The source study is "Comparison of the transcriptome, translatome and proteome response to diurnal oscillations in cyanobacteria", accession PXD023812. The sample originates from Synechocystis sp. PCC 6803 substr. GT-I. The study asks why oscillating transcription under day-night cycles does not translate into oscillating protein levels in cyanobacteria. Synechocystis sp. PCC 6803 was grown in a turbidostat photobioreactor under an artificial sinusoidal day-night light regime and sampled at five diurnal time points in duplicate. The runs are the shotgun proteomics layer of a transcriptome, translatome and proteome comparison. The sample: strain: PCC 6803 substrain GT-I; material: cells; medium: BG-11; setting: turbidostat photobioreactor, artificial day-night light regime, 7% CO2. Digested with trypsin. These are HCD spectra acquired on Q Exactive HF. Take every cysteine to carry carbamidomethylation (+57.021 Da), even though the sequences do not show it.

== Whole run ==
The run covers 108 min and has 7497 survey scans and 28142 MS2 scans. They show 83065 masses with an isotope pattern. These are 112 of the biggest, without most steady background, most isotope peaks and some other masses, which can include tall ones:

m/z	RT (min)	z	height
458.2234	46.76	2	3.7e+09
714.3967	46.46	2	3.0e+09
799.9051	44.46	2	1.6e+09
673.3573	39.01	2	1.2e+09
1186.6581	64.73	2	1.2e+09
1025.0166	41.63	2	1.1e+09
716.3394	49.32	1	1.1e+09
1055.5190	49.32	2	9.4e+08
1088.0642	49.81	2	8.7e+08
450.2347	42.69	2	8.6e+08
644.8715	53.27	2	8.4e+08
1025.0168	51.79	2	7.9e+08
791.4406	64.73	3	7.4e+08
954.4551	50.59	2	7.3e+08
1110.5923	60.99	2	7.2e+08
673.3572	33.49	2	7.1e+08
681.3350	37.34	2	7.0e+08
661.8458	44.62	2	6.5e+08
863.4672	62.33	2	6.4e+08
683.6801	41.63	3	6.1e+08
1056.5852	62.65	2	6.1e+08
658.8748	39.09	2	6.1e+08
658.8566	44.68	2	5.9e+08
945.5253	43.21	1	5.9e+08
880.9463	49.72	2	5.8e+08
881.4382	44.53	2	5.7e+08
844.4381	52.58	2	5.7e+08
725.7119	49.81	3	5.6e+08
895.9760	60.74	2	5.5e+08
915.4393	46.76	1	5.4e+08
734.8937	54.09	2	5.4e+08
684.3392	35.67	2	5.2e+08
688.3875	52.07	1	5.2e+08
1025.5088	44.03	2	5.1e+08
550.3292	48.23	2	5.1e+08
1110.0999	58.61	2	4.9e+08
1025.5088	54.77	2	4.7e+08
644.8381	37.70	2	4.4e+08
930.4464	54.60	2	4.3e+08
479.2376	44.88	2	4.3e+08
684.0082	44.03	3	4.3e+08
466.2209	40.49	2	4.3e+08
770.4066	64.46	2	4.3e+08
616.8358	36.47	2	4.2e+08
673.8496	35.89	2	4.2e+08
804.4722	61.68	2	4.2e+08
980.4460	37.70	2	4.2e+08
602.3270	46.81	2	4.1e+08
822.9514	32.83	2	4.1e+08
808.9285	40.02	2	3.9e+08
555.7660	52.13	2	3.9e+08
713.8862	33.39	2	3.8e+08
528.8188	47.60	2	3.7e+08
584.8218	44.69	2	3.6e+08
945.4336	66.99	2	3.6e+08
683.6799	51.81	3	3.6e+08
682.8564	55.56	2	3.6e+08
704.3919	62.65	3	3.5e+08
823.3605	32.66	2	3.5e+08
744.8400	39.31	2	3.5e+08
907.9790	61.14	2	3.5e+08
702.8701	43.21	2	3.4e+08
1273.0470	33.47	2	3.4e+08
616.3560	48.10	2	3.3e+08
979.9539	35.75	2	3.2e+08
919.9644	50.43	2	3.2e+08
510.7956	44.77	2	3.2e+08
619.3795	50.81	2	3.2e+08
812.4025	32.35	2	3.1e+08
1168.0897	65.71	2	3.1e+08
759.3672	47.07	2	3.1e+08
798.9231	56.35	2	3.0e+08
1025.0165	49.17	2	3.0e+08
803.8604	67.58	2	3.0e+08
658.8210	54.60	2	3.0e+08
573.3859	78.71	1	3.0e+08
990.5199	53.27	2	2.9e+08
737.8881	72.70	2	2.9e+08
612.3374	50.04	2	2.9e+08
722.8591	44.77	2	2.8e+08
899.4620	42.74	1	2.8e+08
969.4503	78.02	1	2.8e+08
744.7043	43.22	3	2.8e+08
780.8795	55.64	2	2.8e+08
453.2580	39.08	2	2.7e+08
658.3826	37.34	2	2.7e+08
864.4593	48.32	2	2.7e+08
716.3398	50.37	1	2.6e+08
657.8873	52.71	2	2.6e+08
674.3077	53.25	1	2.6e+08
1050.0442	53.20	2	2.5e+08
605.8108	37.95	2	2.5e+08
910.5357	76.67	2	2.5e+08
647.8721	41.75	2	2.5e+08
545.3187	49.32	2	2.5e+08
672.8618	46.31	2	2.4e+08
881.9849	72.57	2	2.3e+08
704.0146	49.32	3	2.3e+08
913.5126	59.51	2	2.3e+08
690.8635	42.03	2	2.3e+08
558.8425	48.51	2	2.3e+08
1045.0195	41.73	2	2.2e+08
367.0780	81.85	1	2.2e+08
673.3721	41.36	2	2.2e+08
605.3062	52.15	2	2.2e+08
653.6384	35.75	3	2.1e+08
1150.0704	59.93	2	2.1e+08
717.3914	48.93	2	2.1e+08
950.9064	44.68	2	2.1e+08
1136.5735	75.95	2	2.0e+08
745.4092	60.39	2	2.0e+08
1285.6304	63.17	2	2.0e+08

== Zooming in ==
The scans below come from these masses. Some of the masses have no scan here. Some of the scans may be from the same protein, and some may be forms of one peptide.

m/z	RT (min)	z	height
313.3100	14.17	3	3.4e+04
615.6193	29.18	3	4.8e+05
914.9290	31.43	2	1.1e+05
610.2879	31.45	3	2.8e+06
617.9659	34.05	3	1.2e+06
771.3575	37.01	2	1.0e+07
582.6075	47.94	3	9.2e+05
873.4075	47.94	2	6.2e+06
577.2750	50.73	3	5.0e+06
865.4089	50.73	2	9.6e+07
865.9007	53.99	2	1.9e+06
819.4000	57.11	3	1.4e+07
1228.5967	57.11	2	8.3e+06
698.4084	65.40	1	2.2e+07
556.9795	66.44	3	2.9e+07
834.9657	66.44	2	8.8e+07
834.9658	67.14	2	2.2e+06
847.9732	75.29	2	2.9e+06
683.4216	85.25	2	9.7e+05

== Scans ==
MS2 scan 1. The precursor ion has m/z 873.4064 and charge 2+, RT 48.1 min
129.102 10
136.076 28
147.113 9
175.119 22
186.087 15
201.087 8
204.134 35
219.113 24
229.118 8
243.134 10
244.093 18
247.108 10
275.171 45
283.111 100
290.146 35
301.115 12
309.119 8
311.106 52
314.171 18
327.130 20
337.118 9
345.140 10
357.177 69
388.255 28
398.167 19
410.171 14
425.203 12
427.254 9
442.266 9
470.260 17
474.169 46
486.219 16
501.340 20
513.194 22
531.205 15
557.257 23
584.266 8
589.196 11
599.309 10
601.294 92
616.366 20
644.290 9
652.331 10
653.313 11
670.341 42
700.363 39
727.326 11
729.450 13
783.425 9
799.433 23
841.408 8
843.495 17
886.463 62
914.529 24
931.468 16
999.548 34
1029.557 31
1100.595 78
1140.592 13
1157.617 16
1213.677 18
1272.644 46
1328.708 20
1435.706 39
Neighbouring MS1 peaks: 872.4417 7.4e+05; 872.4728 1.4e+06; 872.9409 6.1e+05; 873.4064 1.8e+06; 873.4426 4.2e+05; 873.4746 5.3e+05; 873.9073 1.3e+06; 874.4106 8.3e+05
Ranked matches: {"M(ox)YYDQDANLDLLAGK": 0.99}
Interpreted peaks:
129.102  y1-H2O
136.076  Y immonium
147.113  y1
204.134  y2
247.108  b2-CH4SO
275.171  y3
283.111  a2
301.115  internal DAN
311.106  b2
388.255  y4
410.171  b3-CH4SO
474.169  b3
501.340  y5
589.196  b4
616.366  y6
729.450  y7
841.408  prec-CH4SO^2+
843.495  y8
914.529  y9
1029.557  y10
1140.592  y11-NH3
1157.617  y11
1272.644  y12
1435.706  y13
Another precursor seems to contribute: ETNADITLSVVPVDDR (2+), giving y1 175.119, y2 290.146, b3 345.140, b5 531.205, y5 601.294, b6 644.290, y6 700.363, y7 799.433, y8 886.463, y9 999.548, y10 1100.595, y11 1213.677, y12 1328.708

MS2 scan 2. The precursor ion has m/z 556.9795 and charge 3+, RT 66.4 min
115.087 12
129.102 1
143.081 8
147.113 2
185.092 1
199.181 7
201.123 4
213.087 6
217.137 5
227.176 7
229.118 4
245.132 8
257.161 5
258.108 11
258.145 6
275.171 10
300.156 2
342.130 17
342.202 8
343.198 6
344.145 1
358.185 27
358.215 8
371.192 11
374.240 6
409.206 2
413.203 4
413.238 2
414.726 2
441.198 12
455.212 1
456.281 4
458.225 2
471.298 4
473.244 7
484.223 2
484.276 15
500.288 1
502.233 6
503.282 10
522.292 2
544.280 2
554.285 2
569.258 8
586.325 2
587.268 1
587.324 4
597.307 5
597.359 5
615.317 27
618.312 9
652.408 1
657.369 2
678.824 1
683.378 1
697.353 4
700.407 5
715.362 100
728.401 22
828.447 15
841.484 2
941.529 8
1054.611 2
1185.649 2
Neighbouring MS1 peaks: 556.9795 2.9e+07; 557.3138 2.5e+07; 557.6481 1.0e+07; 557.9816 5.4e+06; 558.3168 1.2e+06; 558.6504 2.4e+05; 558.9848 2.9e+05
Ranked matches: {"AADLIMILLPDEVQK": 0.99}
Interpreted peaks:
115.087  a2
129.102  y1-H2O
143.081  b2
147.113  y1
185.092  internal PD-CO
199.181  internal LI-CO
201.123  internal DL-CO
213.087  internal PD
217.137  internal IM-CO
227.176  internal LI
229.118  internal DL
245.132  internal IM
257.161  y2-H2O
258.108  b3
258.145  y2-NH3
275.171  y2
300.156  internal ADL
342.130  internal PDE
342.202  internal DLI
343.198  a4
344.145  internal DEV
358.185  y6^2+
358.215  internal LIM
371.192  b4
374.240  y3
413.238  internal ADLI
414.726  y7^2+
441.198  internal PDEV
455.212  internal LPDE
456.281  a5
471.298  internal LIMI
473.244  internal DLIM
484.276  b5
503.282  y4
569.258  internal PDEVQ
587.324  a6
597.307  b6-H2O
615.317  b6
618.312  y5
697.353  y6-H2O
700.407  a7
715.362  y6
728.401  b7
828.447  y7
841.484  b8
941.529  y8
1054.611  y9
1185.649  y10

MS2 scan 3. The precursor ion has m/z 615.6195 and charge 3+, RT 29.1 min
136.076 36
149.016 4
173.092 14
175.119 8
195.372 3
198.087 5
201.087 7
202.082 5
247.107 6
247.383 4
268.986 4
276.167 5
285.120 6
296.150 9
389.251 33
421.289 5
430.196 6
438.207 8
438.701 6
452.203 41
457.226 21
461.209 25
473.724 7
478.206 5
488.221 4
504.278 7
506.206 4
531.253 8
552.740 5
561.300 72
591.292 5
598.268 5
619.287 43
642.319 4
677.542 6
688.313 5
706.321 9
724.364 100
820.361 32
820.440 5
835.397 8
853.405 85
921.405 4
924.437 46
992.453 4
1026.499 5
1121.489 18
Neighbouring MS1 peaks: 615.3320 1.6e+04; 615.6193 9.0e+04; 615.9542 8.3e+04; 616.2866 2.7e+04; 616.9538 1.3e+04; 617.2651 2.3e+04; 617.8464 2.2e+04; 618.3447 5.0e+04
Ranked matches: {"M(ox)RDSISNTAEYGDLTR": 0.99}
Interpreted peaks:
136.076  Y immonium
173.092  internal TA
175.119  y1
201.087  internal AE
202.082  internal SN
276.167  y2
389.251  y3
452.203  b8-H2O^2+
461.209  b8^2+
478.206  a4
504.278  y4
506.206  b4
552.740  b10-NH3^2+
561.300  y5
591.292  a5
619.287  b5
642.319  b6-CH4SO
688.313  b6-H2O
706.321  b6
724.364  y6
820.361  b7
835.397  y7-H2O
853.405  y7
921.405  b8
924.437  y8
992.453  b9
1121.489  b10

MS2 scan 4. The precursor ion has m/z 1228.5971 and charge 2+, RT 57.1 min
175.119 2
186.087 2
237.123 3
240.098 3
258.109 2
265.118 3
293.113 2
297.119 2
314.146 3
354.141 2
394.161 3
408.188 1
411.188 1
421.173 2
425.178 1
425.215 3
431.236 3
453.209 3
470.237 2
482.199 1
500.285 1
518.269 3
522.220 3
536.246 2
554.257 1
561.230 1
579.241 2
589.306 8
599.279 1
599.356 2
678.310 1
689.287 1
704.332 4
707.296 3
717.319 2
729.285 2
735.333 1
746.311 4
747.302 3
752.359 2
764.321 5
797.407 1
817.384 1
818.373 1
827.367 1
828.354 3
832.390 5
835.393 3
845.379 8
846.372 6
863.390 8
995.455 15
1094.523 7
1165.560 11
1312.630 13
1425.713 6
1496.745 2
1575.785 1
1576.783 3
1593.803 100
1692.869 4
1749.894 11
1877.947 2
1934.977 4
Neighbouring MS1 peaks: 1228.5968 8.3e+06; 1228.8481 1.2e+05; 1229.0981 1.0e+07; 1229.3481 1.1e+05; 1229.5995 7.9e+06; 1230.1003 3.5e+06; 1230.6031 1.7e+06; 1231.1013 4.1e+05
Ranked matches: {"TYEQGQGVPALFAVYQDASGQAR": 0.99}
Interpreted peaks:
175.119  y1
186.087  internal QG
237.123  a2
240.098  internal EQ-H2O
258.109  internal EQ
265.118  b2
293.113  internal YE
314.146  internal QGQ
394.161  b3
421.173  internal YEQ
431.236  y4
500.285  internal PALFA
518.269  y5
522.220  b4
561.230  b5-H2O
579.241  b5
589.306  y6
599.356  internal PALFAV
689.287  b6-H2O
704.332  y7
707.296  b6
746.311  b7-H2O
747.302  b7-NH3
764.321  b7
797.407  y15^2+
832.390  y8
835.393  a8
845.379  b8-H2O
863.390  b8
995.455  y9
1094.523  y10
1165.560  y11
1312.630  y12
1425.713  y13
1496.745  y14
1575.785  y15-H2O
1576.783  y15-NH3
1593.803  y15
1692.869  y16
1749.894  y17
1877.947  y18
1934.977  y19

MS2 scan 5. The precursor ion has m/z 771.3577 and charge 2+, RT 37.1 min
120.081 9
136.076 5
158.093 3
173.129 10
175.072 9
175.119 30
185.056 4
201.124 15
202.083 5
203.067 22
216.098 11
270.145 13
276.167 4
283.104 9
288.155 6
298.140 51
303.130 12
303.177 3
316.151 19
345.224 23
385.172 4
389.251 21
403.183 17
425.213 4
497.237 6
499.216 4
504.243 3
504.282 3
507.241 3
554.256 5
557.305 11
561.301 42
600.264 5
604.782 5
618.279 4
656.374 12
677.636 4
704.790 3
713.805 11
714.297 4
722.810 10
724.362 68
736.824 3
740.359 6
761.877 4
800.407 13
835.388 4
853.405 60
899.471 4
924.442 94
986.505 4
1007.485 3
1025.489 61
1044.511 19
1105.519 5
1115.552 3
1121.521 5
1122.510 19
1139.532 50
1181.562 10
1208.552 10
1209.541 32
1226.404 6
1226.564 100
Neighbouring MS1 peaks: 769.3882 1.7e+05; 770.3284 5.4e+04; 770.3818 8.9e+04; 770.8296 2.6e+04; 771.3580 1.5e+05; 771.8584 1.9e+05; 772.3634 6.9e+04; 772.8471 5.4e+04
Against scan 3, this peptide measures about 303.14 Da lighter. Recurring here: that scan's y1, y2, y3, y4, y5, y6, y7 and y8. Moved by the same mass: that scan's b4 to 203.067 (b2 here), b5 to 316.151 (b3 here), b6 to 403.183 (b4 here), b8 to 618.279 (b6 here).
Ranked matches: {"DSISNTAEYGDLTR": 0.99}
Interpreted peaks:
136.076  Y immonium
158.093  y1-NH3
173.129  internal SI-CO
175.072  a2
175.119  y1
185.056  b2-H2O
201.124  internal SI
202.083  internal SN
203.067  b2
216.098  internal NT
276.167  y2
288.155  a3
298.140  b3-H2O
303.130  internal SNT
316.151  b3
385.172  b4-H2O
389.251  y3
403.183  b4
499.216  b5-H2O
504.243  y9-H2O^2+
504.282  y4
561.301  y5
600.264  b6-H2O
604.782  y11-H2O^2+
618.279  b6
724.362  y6
835.388  y7-H2O
853.405  y7
924.442  y8
1007.485  y9-H2O
1025.489  y9
1121.521  y10-H2O
1122.510  y10-NH3
1139.532  y10
1208.552  y11-H2O
1209.541  y11-NH3
1226.564  y11

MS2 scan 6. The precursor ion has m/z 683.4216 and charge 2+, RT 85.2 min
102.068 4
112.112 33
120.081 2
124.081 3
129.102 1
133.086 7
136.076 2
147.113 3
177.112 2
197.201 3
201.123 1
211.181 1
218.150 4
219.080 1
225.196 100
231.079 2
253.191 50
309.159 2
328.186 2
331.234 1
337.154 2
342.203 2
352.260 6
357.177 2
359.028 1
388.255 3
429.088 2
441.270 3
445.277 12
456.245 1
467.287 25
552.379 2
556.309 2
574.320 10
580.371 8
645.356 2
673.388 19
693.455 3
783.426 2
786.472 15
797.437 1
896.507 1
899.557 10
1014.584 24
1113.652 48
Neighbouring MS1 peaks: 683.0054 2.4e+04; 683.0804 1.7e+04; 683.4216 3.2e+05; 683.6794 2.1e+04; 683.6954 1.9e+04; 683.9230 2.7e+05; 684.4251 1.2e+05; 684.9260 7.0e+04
Ranked matches: {"(+26)-LIVDLIVEGGLAK": 0.80}
Interpreted peaks:
112.112  a1
129.102  y1-H2O
147.113  y1
201.123  y2-NH3
218.150  y2
225.196  a2
253.191  b2
328.186  internal IVD
331.234  y3
342.203  internal DLI
352.260  b3
357.177  internal EGGL
388.255  y4
441.270  internal IVDL
445.277  y5
467.287  b4
552.379  a5
556.309  y6-H2O
574.320  y6
580.371  b5
673.388  y7
693.455  b6
786.472  y8
899.557  y9
1014.584  y10
1113.652  y11

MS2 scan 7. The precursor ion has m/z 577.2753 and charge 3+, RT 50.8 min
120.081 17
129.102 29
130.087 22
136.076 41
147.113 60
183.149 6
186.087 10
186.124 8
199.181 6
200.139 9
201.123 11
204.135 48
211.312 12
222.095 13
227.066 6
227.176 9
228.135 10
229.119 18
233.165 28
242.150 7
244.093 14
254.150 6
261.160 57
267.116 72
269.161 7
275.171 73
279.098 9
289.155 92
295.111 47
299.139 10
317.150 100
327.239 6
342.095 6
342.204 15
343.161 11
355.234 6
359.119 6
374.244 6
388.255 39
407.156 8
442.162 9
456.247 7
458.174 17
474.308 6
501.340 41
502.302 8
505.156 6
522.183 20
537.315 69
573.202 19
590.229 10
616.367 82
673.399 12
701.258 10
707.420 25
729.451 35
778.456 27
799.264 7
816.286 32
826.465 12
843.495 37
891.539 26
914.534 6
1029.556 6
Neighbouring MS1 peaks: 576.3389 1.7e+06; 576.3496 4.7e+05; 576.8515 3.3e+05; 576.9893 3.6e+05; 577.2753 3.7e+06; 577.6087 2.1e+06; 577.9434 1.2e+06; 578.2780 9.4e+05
Relative to scan 1, the neutral mass is about 15.99 Da lighter. Recurring here: that scan's y3, y4, y5, y6, y7, y8, y9 and y10. Shifted by that mass: scan 1's b2 to 295.111, b3 to 458.174, b4 to 573.202.
Ranked matches: {"MYYDQDANLDLLAGK": 0.99}
Interpreted peaks:
129.102  y1-H2O
130.087  y1-NH3
136.076  Y immonium
147.113  y1
186.087  internal AN
186.124  y2-H2O
199.181  internal LL-CO
200.139  internal NL-CO
201.123  internal LD-CO
204.135  y2
227.176  internal LL
228.135  internal NL
229.119  internal LD
242.150  internal LAG
244.093  internal DQ
267.116  a2
275.171  y3
279.098  internal YD
295.111  b2
342.204  internal LDL
343.161  internal NLD
355.234  internal LLAG
359.119  internal DQD
388.255  y4
407.156  internal YDQ
442.162  internal YYD
456.247  internal NLDL
458.174  b3
501.340  y5
522.183  internal YDQD
573.202  b4
616.367  y6
701.258  b5
729.451  y7
799.264  b6-NH3
816.286  b6
826.465  y8-NH3
843.495  y8
914.534  y9
1029.556  y10

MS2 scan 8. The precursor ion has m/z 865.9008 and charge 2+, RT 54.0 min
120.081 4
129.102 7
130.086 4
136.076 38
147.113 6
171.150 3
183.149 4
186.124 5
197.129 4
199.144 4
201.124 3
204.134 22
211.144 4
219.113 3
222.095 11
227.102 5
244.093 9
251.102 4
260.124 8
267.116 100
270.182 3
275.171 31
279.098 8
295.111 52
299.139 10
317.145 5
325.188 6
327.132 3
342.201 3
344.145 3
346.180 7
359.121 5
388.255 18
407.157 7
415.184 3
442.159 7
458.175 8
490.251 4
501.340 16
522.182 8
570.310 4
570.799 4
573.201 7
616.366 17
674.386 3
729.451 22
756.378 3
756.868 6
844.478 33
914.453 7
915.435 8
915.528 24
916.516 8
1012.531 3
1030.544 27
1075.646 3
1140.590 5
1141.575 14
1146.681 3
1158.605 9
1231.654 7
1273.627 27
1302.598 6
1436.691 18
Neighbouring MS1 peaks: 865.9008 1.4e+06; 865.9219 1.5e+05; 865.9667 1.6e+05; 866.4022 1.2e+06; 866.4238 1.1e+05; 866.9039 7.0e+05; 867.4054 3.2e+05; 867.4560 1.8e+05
Against scan 7, the neutral mass is about 0.98 Da heavier. The peaks in common include that scan's b4, y1, y2, y3, y4, y5, y6 and y7. Shifted by that mass: scan 7's y8 to 844.478, y10 to 1030.544.
Ranked matches: {"MYYDQDAN(deam)LDLLAGK": 0.99}
Interpreted peaks:
129.102  y1-H2O
130.086  y1-NH3
136.076  Y immonium
147.113  y1
186.124  y2-H2O
204.134  y2
244.093  internal DQ
251.102  internal YD-CO
267.116  a2
275.171  y3
279.098  internal YD
295.111  b2
299.139  internal YY-CO
327.132  internal YY
342.201  internal LDL
344.145  internal N(deam)LD
359.121  internal DQD
388.255  y4
407.157  internal YDQ
415.184  internal DAN(deam)L
442.159  internal YYD
458.175  b3
501.340  y5
522.182  internal YDQD
570.799  y11-H2O^2+
573.201  b4
616.366  y6
729.451  y7
844.478  y8
1012.531  y10-H2O
1030.544  y10
1140.590  y11-H2O
1141.575  y11-NH3
1158.605  y11
1273.627  y12
1436.691  y13

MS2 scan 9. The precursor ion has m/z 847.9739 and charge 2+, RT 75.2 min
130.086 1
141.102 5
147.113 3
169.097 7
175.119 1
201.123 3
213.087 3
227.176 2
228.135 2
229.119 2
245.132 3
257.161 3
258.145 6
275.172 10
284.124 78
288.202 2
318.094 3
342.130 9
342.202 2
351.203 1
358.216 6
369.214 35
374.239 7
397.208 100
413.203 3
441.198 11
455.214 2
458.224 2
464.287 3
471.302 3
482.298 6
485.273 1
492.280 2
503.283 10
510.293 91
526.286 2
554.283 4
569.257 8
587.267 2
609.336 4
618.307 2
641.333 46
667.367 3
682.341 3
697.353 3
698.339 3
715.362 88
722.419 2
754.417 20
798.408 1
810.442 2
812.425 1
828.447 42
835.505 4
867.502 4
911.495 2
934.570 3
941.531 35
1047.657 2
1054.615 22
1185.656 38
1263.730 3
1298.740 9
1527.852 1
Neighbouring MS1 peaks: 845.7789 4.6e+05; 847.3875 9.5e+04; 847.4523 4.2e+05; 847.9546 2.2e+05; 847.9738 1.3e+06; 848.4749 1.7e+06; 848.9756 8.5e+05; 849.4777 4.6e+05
Against scan 2, this peptide measures about 26.02 Da heavier. Shared peaks include that scan's y3, y4, y5, y6, y7, y8, y9 and y10. Moved by the same mass: that scan's b2 to 169.097, b3 to 284.124, b4 to 397.208, b5 to 510.293, b6 to 641.333.
Ranked matches: {"(+26)-AADLIMILLPDEVQK": 0.90}
Interpreted peaks:
130.086  y1-NH3
141.102  a2
147.113  y1
169.097  b2
201.123  internal DL-CO
213.087  internal PD
227.176  internal LI
228.135  internal VQ
229.119  internal DL
245.132  internal IM
257.161  y2-H2O
258.145  y2-NH3
275.172  y2
284.124  b3
342.130  internal PDE
342.202  internal DLI
358.216  internal LIM
369.214  a4
374.239  y3
397.208  b4
441.198  internal PDEV
455.214  internal LPDE
471.302  internal LIMI
482.298  a5
485.273  y4-H2O
492.280  b5-H2O
503.283  y4
510.293  b5
569.257  internal PDEVQ
618.307  y5
641.333  b6
697.353  y6-H2O
698.339  y6-NH3
715.362  y6
754.417  b7
810.442  y7-H2O
828.447  y7
867.502  b8
941.531  y8
1054.615  y9
1185.656  y10
1298.740  y11

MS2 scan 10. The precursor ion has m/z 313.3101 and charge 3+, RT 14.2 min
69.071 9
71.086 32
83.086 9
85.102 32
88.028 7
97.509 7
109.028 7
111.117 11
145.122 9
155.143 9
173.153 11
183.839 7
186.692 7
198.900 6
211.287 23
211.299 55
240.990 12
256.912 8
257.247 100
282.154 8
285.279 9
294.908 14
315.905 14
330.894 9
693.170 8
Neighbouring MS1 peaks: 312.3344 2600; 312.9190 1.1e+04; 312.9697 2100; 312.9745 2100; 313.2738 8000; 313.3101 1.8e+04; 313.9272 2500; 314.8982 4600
Ranked matches: unassigned

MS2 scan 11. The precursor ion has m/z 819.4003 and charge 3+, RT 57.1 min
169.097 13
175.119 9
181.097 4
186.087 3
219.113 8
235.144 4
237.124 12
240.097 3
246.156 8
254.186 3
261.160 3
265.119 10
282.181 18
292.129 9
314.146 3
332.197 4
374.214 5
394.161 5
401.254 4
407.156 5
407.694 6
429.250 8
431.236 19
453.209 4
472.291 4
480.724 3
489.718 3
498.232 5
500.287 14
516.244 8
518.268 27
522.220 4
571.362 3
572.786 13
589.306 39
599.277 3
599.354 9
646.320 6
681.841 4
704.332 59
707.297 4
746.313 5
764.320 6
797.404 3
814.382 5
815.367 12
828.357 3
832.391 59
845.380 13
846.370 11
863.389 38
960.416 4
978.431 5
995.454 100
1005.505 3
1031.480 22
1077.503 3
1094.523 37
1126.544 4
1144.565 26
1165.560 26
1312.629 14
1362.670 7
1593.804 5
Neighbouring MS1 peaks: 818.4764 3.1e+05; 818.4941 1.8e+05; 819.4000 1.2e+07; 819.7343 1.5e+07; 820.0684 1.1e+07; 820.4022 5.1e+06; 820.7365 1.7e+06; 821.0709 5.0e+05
The same neutral mass as scan 4, in a different charge state and at about the same time. Shared peaks include scan 4's y7, y8, y9, y10, y11, y12, y15 and y15^2+.
Ranked matches: {"TYEQGQGVPALFAVYQDASGQAR": 0.99}
Interpreted peaks:
169.097  internal PA
175.119  y1
186.087  internal QG
219.113  internal FA
237.124  a2
246.156  y2
261.160  internal LF
265.119  b2
282.181  internal PAL
292.129  internal YQ
314.146  internal QGQ
332.197  internal ALF
374.214  y3
394.161  b3
407.156  internal YQD
407.694  y8-H2O^2+
429.250  internal PALF
431.236  y4
489.718  y9-NH3^2+
498.232  y9^2+
500.287  internal PALFA
518.268  y5
522.220  b4
589.306  y6
599.354  internal PALFAV
704.332  y7
707.297  b6
746.313  b7-H2O
764.320  b7
797.404  y15^2+
814.382  y8-H2O
815.367  y8-NH3
832.391  y8
845.380  b8-H2O
846.370  b8-NH3
863.389  b8
978.431  y9-NH3
995.454  y9
1031.480  b10
1077.503  y10-NH3
1094.523  y10
1126.544  b11-H2O
1144.565  b11
1165.560  y11
1312.629  y12
1362.670  b13
1593.804  y15

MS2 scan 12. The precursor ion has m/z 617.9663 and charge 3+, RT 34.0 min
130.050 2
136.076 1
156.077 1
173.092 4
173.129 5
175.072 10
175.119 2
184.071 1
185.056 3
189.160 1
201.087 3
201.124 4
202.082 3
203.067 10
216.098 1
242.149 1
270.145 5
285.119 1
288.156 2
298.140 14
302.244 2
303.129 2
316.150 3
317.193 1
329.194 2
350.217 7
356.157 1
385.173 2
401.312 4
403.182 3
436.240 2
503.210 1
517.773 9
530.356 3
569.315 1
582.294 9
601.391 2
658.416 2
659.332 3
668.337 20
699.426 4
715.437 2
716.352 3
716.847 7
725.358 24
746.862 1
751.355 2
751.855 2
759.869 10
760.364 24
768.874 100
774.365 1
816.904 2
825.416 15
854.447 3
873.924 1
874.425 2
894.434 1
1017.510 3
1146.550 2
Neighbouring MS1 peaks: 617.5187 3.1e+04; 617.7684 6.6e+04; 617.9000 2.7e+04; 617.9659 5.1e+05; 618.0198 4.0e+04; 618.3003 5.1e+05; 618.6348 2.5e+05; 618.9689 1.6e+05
Relative to scan 5, the neutral mass is about 310.18 Da heavier. The peaks in common include that scan's b2, b3, b4 and y1. Moved by the same mass: scan 5's y3 to 699.426 (y6 here).
Ranked matches: {"DSISNTAEYGDLTRGPR": 0.99}
Interpreted peaks:
136.076  Y immonium
173.092  internal TA
173.129  internal SI-CO
175.072  a2
175.119  y1
184.071  internal SN-H2O
185.056  b2-H2O
201.087  internal AE
201.124  internal SI
202.082  internal SN
203.067  b2
216.098  internal NT
285.119  internal SNT-H2O
288.156  a3
298.140  b3-H2O
303.129  internal SNT
316.150  b3
329.194  y3
350.217  y6^2+
385.173  b4-H2O
403.182  b4
436.240  y8^2+
517.773  y9^2+
569.315  y5-NH3
582.294  y10^2+
659.332  y12-H2O^2+
668.337  y12^2+
699.426  y6
716.352  y13-H2O^2+
716.847  y13-NH3^2+
725.358  y13^2+
759.869  y14-H2O^2+
760.364  y14-NH3^2+
768.874  y14^2+
816.904  y15-NH3^2+
825.416  y15^2+
854.447  y8-NH3
1017.510  y9-NH3
1146.550  y10-NH3

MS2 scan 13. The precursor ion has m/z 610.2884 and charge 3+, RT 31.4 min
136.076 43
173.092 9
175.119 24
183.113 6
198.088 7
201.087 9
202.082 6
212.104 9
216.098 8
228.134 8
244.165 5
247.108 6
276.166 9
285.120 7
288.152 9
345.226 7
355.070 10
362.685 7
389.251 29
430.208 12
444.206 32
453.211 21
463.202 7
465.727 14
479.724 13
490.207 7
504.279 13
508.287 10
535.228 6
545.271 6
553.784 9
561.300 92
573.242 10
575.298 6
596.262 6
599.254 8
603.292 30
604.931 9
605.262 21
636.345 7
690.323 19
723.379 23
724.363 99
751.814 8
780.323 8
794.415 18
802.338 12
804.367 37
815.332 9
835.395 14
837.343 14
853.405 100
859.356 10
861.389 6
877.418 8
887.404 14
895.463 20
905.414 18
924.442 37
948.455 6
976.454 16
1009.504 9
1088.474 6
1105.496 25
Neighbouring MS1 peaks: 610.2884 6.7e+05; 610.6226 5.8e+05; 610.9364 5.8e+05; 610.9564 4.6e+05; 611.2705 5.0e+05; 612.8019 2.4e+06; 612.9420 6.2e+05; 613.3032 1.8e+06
Compared with scan 3, this peptide measures about 15.99 Da lighter. Recurring here: scan 3's y1, y2, y3, y4, y5, y6, y7 and y8. Shifted by that mass: that scan's b4 to 490.207, b5 to 603.292, b6 to 690.323, b7 to 804.367, b8 to 905.414.
Ranked matches: {"MRDSISNTAEYGDLTR": 0.99}
Interpreted peaks:
136.076  Y immonium
173.092  internal TA
175.119  y1
198.088  internal NT-H2O
201.087  internal AE
202.082  internal SN
216.098  internal NT
276.166  y2
288.152  b2
362.685  y6^2+
389.251  y3
444.206  b8-H2O^2+
453.211  b8^2+
479.724  b9-H2O^2+
490.207  b4
504.279  y4
561.300  y5
575.298  a5
603.292  b5
690.323  b6
724.363  y6
804.367  b7
835.395  y7-H2O
853.405  y7
877.418  a8
887.404  b8-H2O
905.414  b8
924.442  y8
948.455  a9
976.454  b9
1088.474  b10-NH3
1105.496  b10

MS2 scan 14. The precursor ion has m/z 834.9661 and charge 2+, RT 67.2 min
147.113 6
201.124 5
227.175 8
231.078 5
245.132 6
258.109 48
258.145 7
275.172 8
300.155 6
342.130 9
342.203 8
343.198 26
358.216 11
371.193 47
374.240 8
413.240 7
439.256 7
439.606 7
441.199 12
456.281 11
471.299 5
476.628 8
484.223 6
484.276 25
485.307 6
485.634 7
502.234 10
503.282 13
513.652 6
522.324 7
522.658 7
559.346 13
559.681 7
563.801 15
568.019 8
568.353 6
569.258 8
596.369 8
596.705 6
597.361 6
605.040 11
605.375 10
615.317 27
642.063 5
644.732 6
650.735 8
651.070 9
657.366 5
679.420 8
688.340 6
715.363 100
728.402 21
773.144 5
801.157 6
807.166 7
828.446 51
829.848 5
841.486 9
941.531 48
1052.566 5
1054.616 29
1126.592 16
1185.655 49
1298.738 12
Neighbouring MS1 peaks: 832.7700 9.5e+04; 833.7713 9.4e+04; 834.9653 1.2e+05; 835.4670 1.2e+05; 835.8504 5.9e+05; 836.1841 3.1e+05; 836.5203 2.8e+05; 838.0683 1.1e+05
The same neutral mass as scan 2, at another charge. Recurring here: scan 2's y2, y3, y4, y6, y7, y8, y9 and y10.
Ranked matches: {"AADLIMILLPDEVQK": 0.99}
Interpreted peaks:
147.113  y1
227.175  internal LI
245.132  internal IM
258.109  b3
258.145  y2-NH3
275.172  y2
300.155  internal ADL
342.130  internal PDE
342.203  internal DLI
343.198  a4
358.216  internal LIM
371.193  b4
374.240  y3
413.240  internal ADLI
439.256  internal LLPD
441.199  internal PDEV
456.281  a5
471.299  internal LIMI
484.276  b5
503.282  y4
569.258  internal PDEVQ
615.317  b6
715.363  y6
728.402  b7
828.446  y7
841.486  b8
941.531  y8
1054.616  y9
1185.655  y10
1298.738  y11

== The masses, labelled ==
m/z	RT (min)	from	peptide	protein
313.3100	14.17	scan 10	no label	-
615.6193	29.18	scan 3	M(ox)RDSISNTAEYGDLTR	ilvC
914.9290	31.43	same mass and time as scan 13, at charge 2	MRDSISNTAEYGDLTR	ilvC
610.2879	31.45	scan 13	MRDSISNTAEYGDLTR	ilvC
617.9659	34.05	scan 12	DSISNTAEYGDLTRGPR	ilvC
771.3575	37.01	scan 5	DSISNTAEYGDLTR	ilvC
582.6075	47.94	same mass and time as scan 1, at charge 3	M(ox)YYDQDANLDLLAGK	ilvC
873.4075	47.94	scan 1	M(ox)YYDQDANLDLLAGK	ilvC
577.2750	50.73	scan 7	MYYDQDANLDLLAGK	ilvC
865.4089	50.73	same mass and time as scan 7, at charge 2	MYYDQDANLDLLAGK	ilvC
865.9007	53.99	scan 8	MYYDQDAN(deam)LDLLAGK	ilvC
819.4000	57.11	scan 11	TYEQGQGVPALFAVYQDASGQAR	ilvC
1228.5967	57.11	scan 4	TYEQGQGVPALFAVYQDASGQAR	ilvC
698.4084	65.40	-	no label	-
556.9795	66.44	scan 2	AADLIMILLPDEVQK	ilvC
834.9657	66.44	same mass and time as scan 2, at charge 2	AADLIMILLPDEVQK	ilvC
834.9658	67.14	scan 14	AADLIMILLPDEVQK	ilvC
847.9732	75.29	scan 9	(+26)-AADLIMILLPDEVQK	ilvC
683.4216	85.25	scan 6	(+26)-LIVDLIVEGGLAK (uncertain)	ilvC, if the peptide is right

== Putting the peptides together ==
- Scans 1, 2, 3, 4, 5, 7, 8, 9, 11, 12, 13 and 14: 6 peptides of Ketol-acid reductoisomerase (NADP(+)) (ilvC, P29107). These scans cover residues 4-18, 73-87, 140-162 and 247-265 of its 331 residues. Scan 6 may belong here too.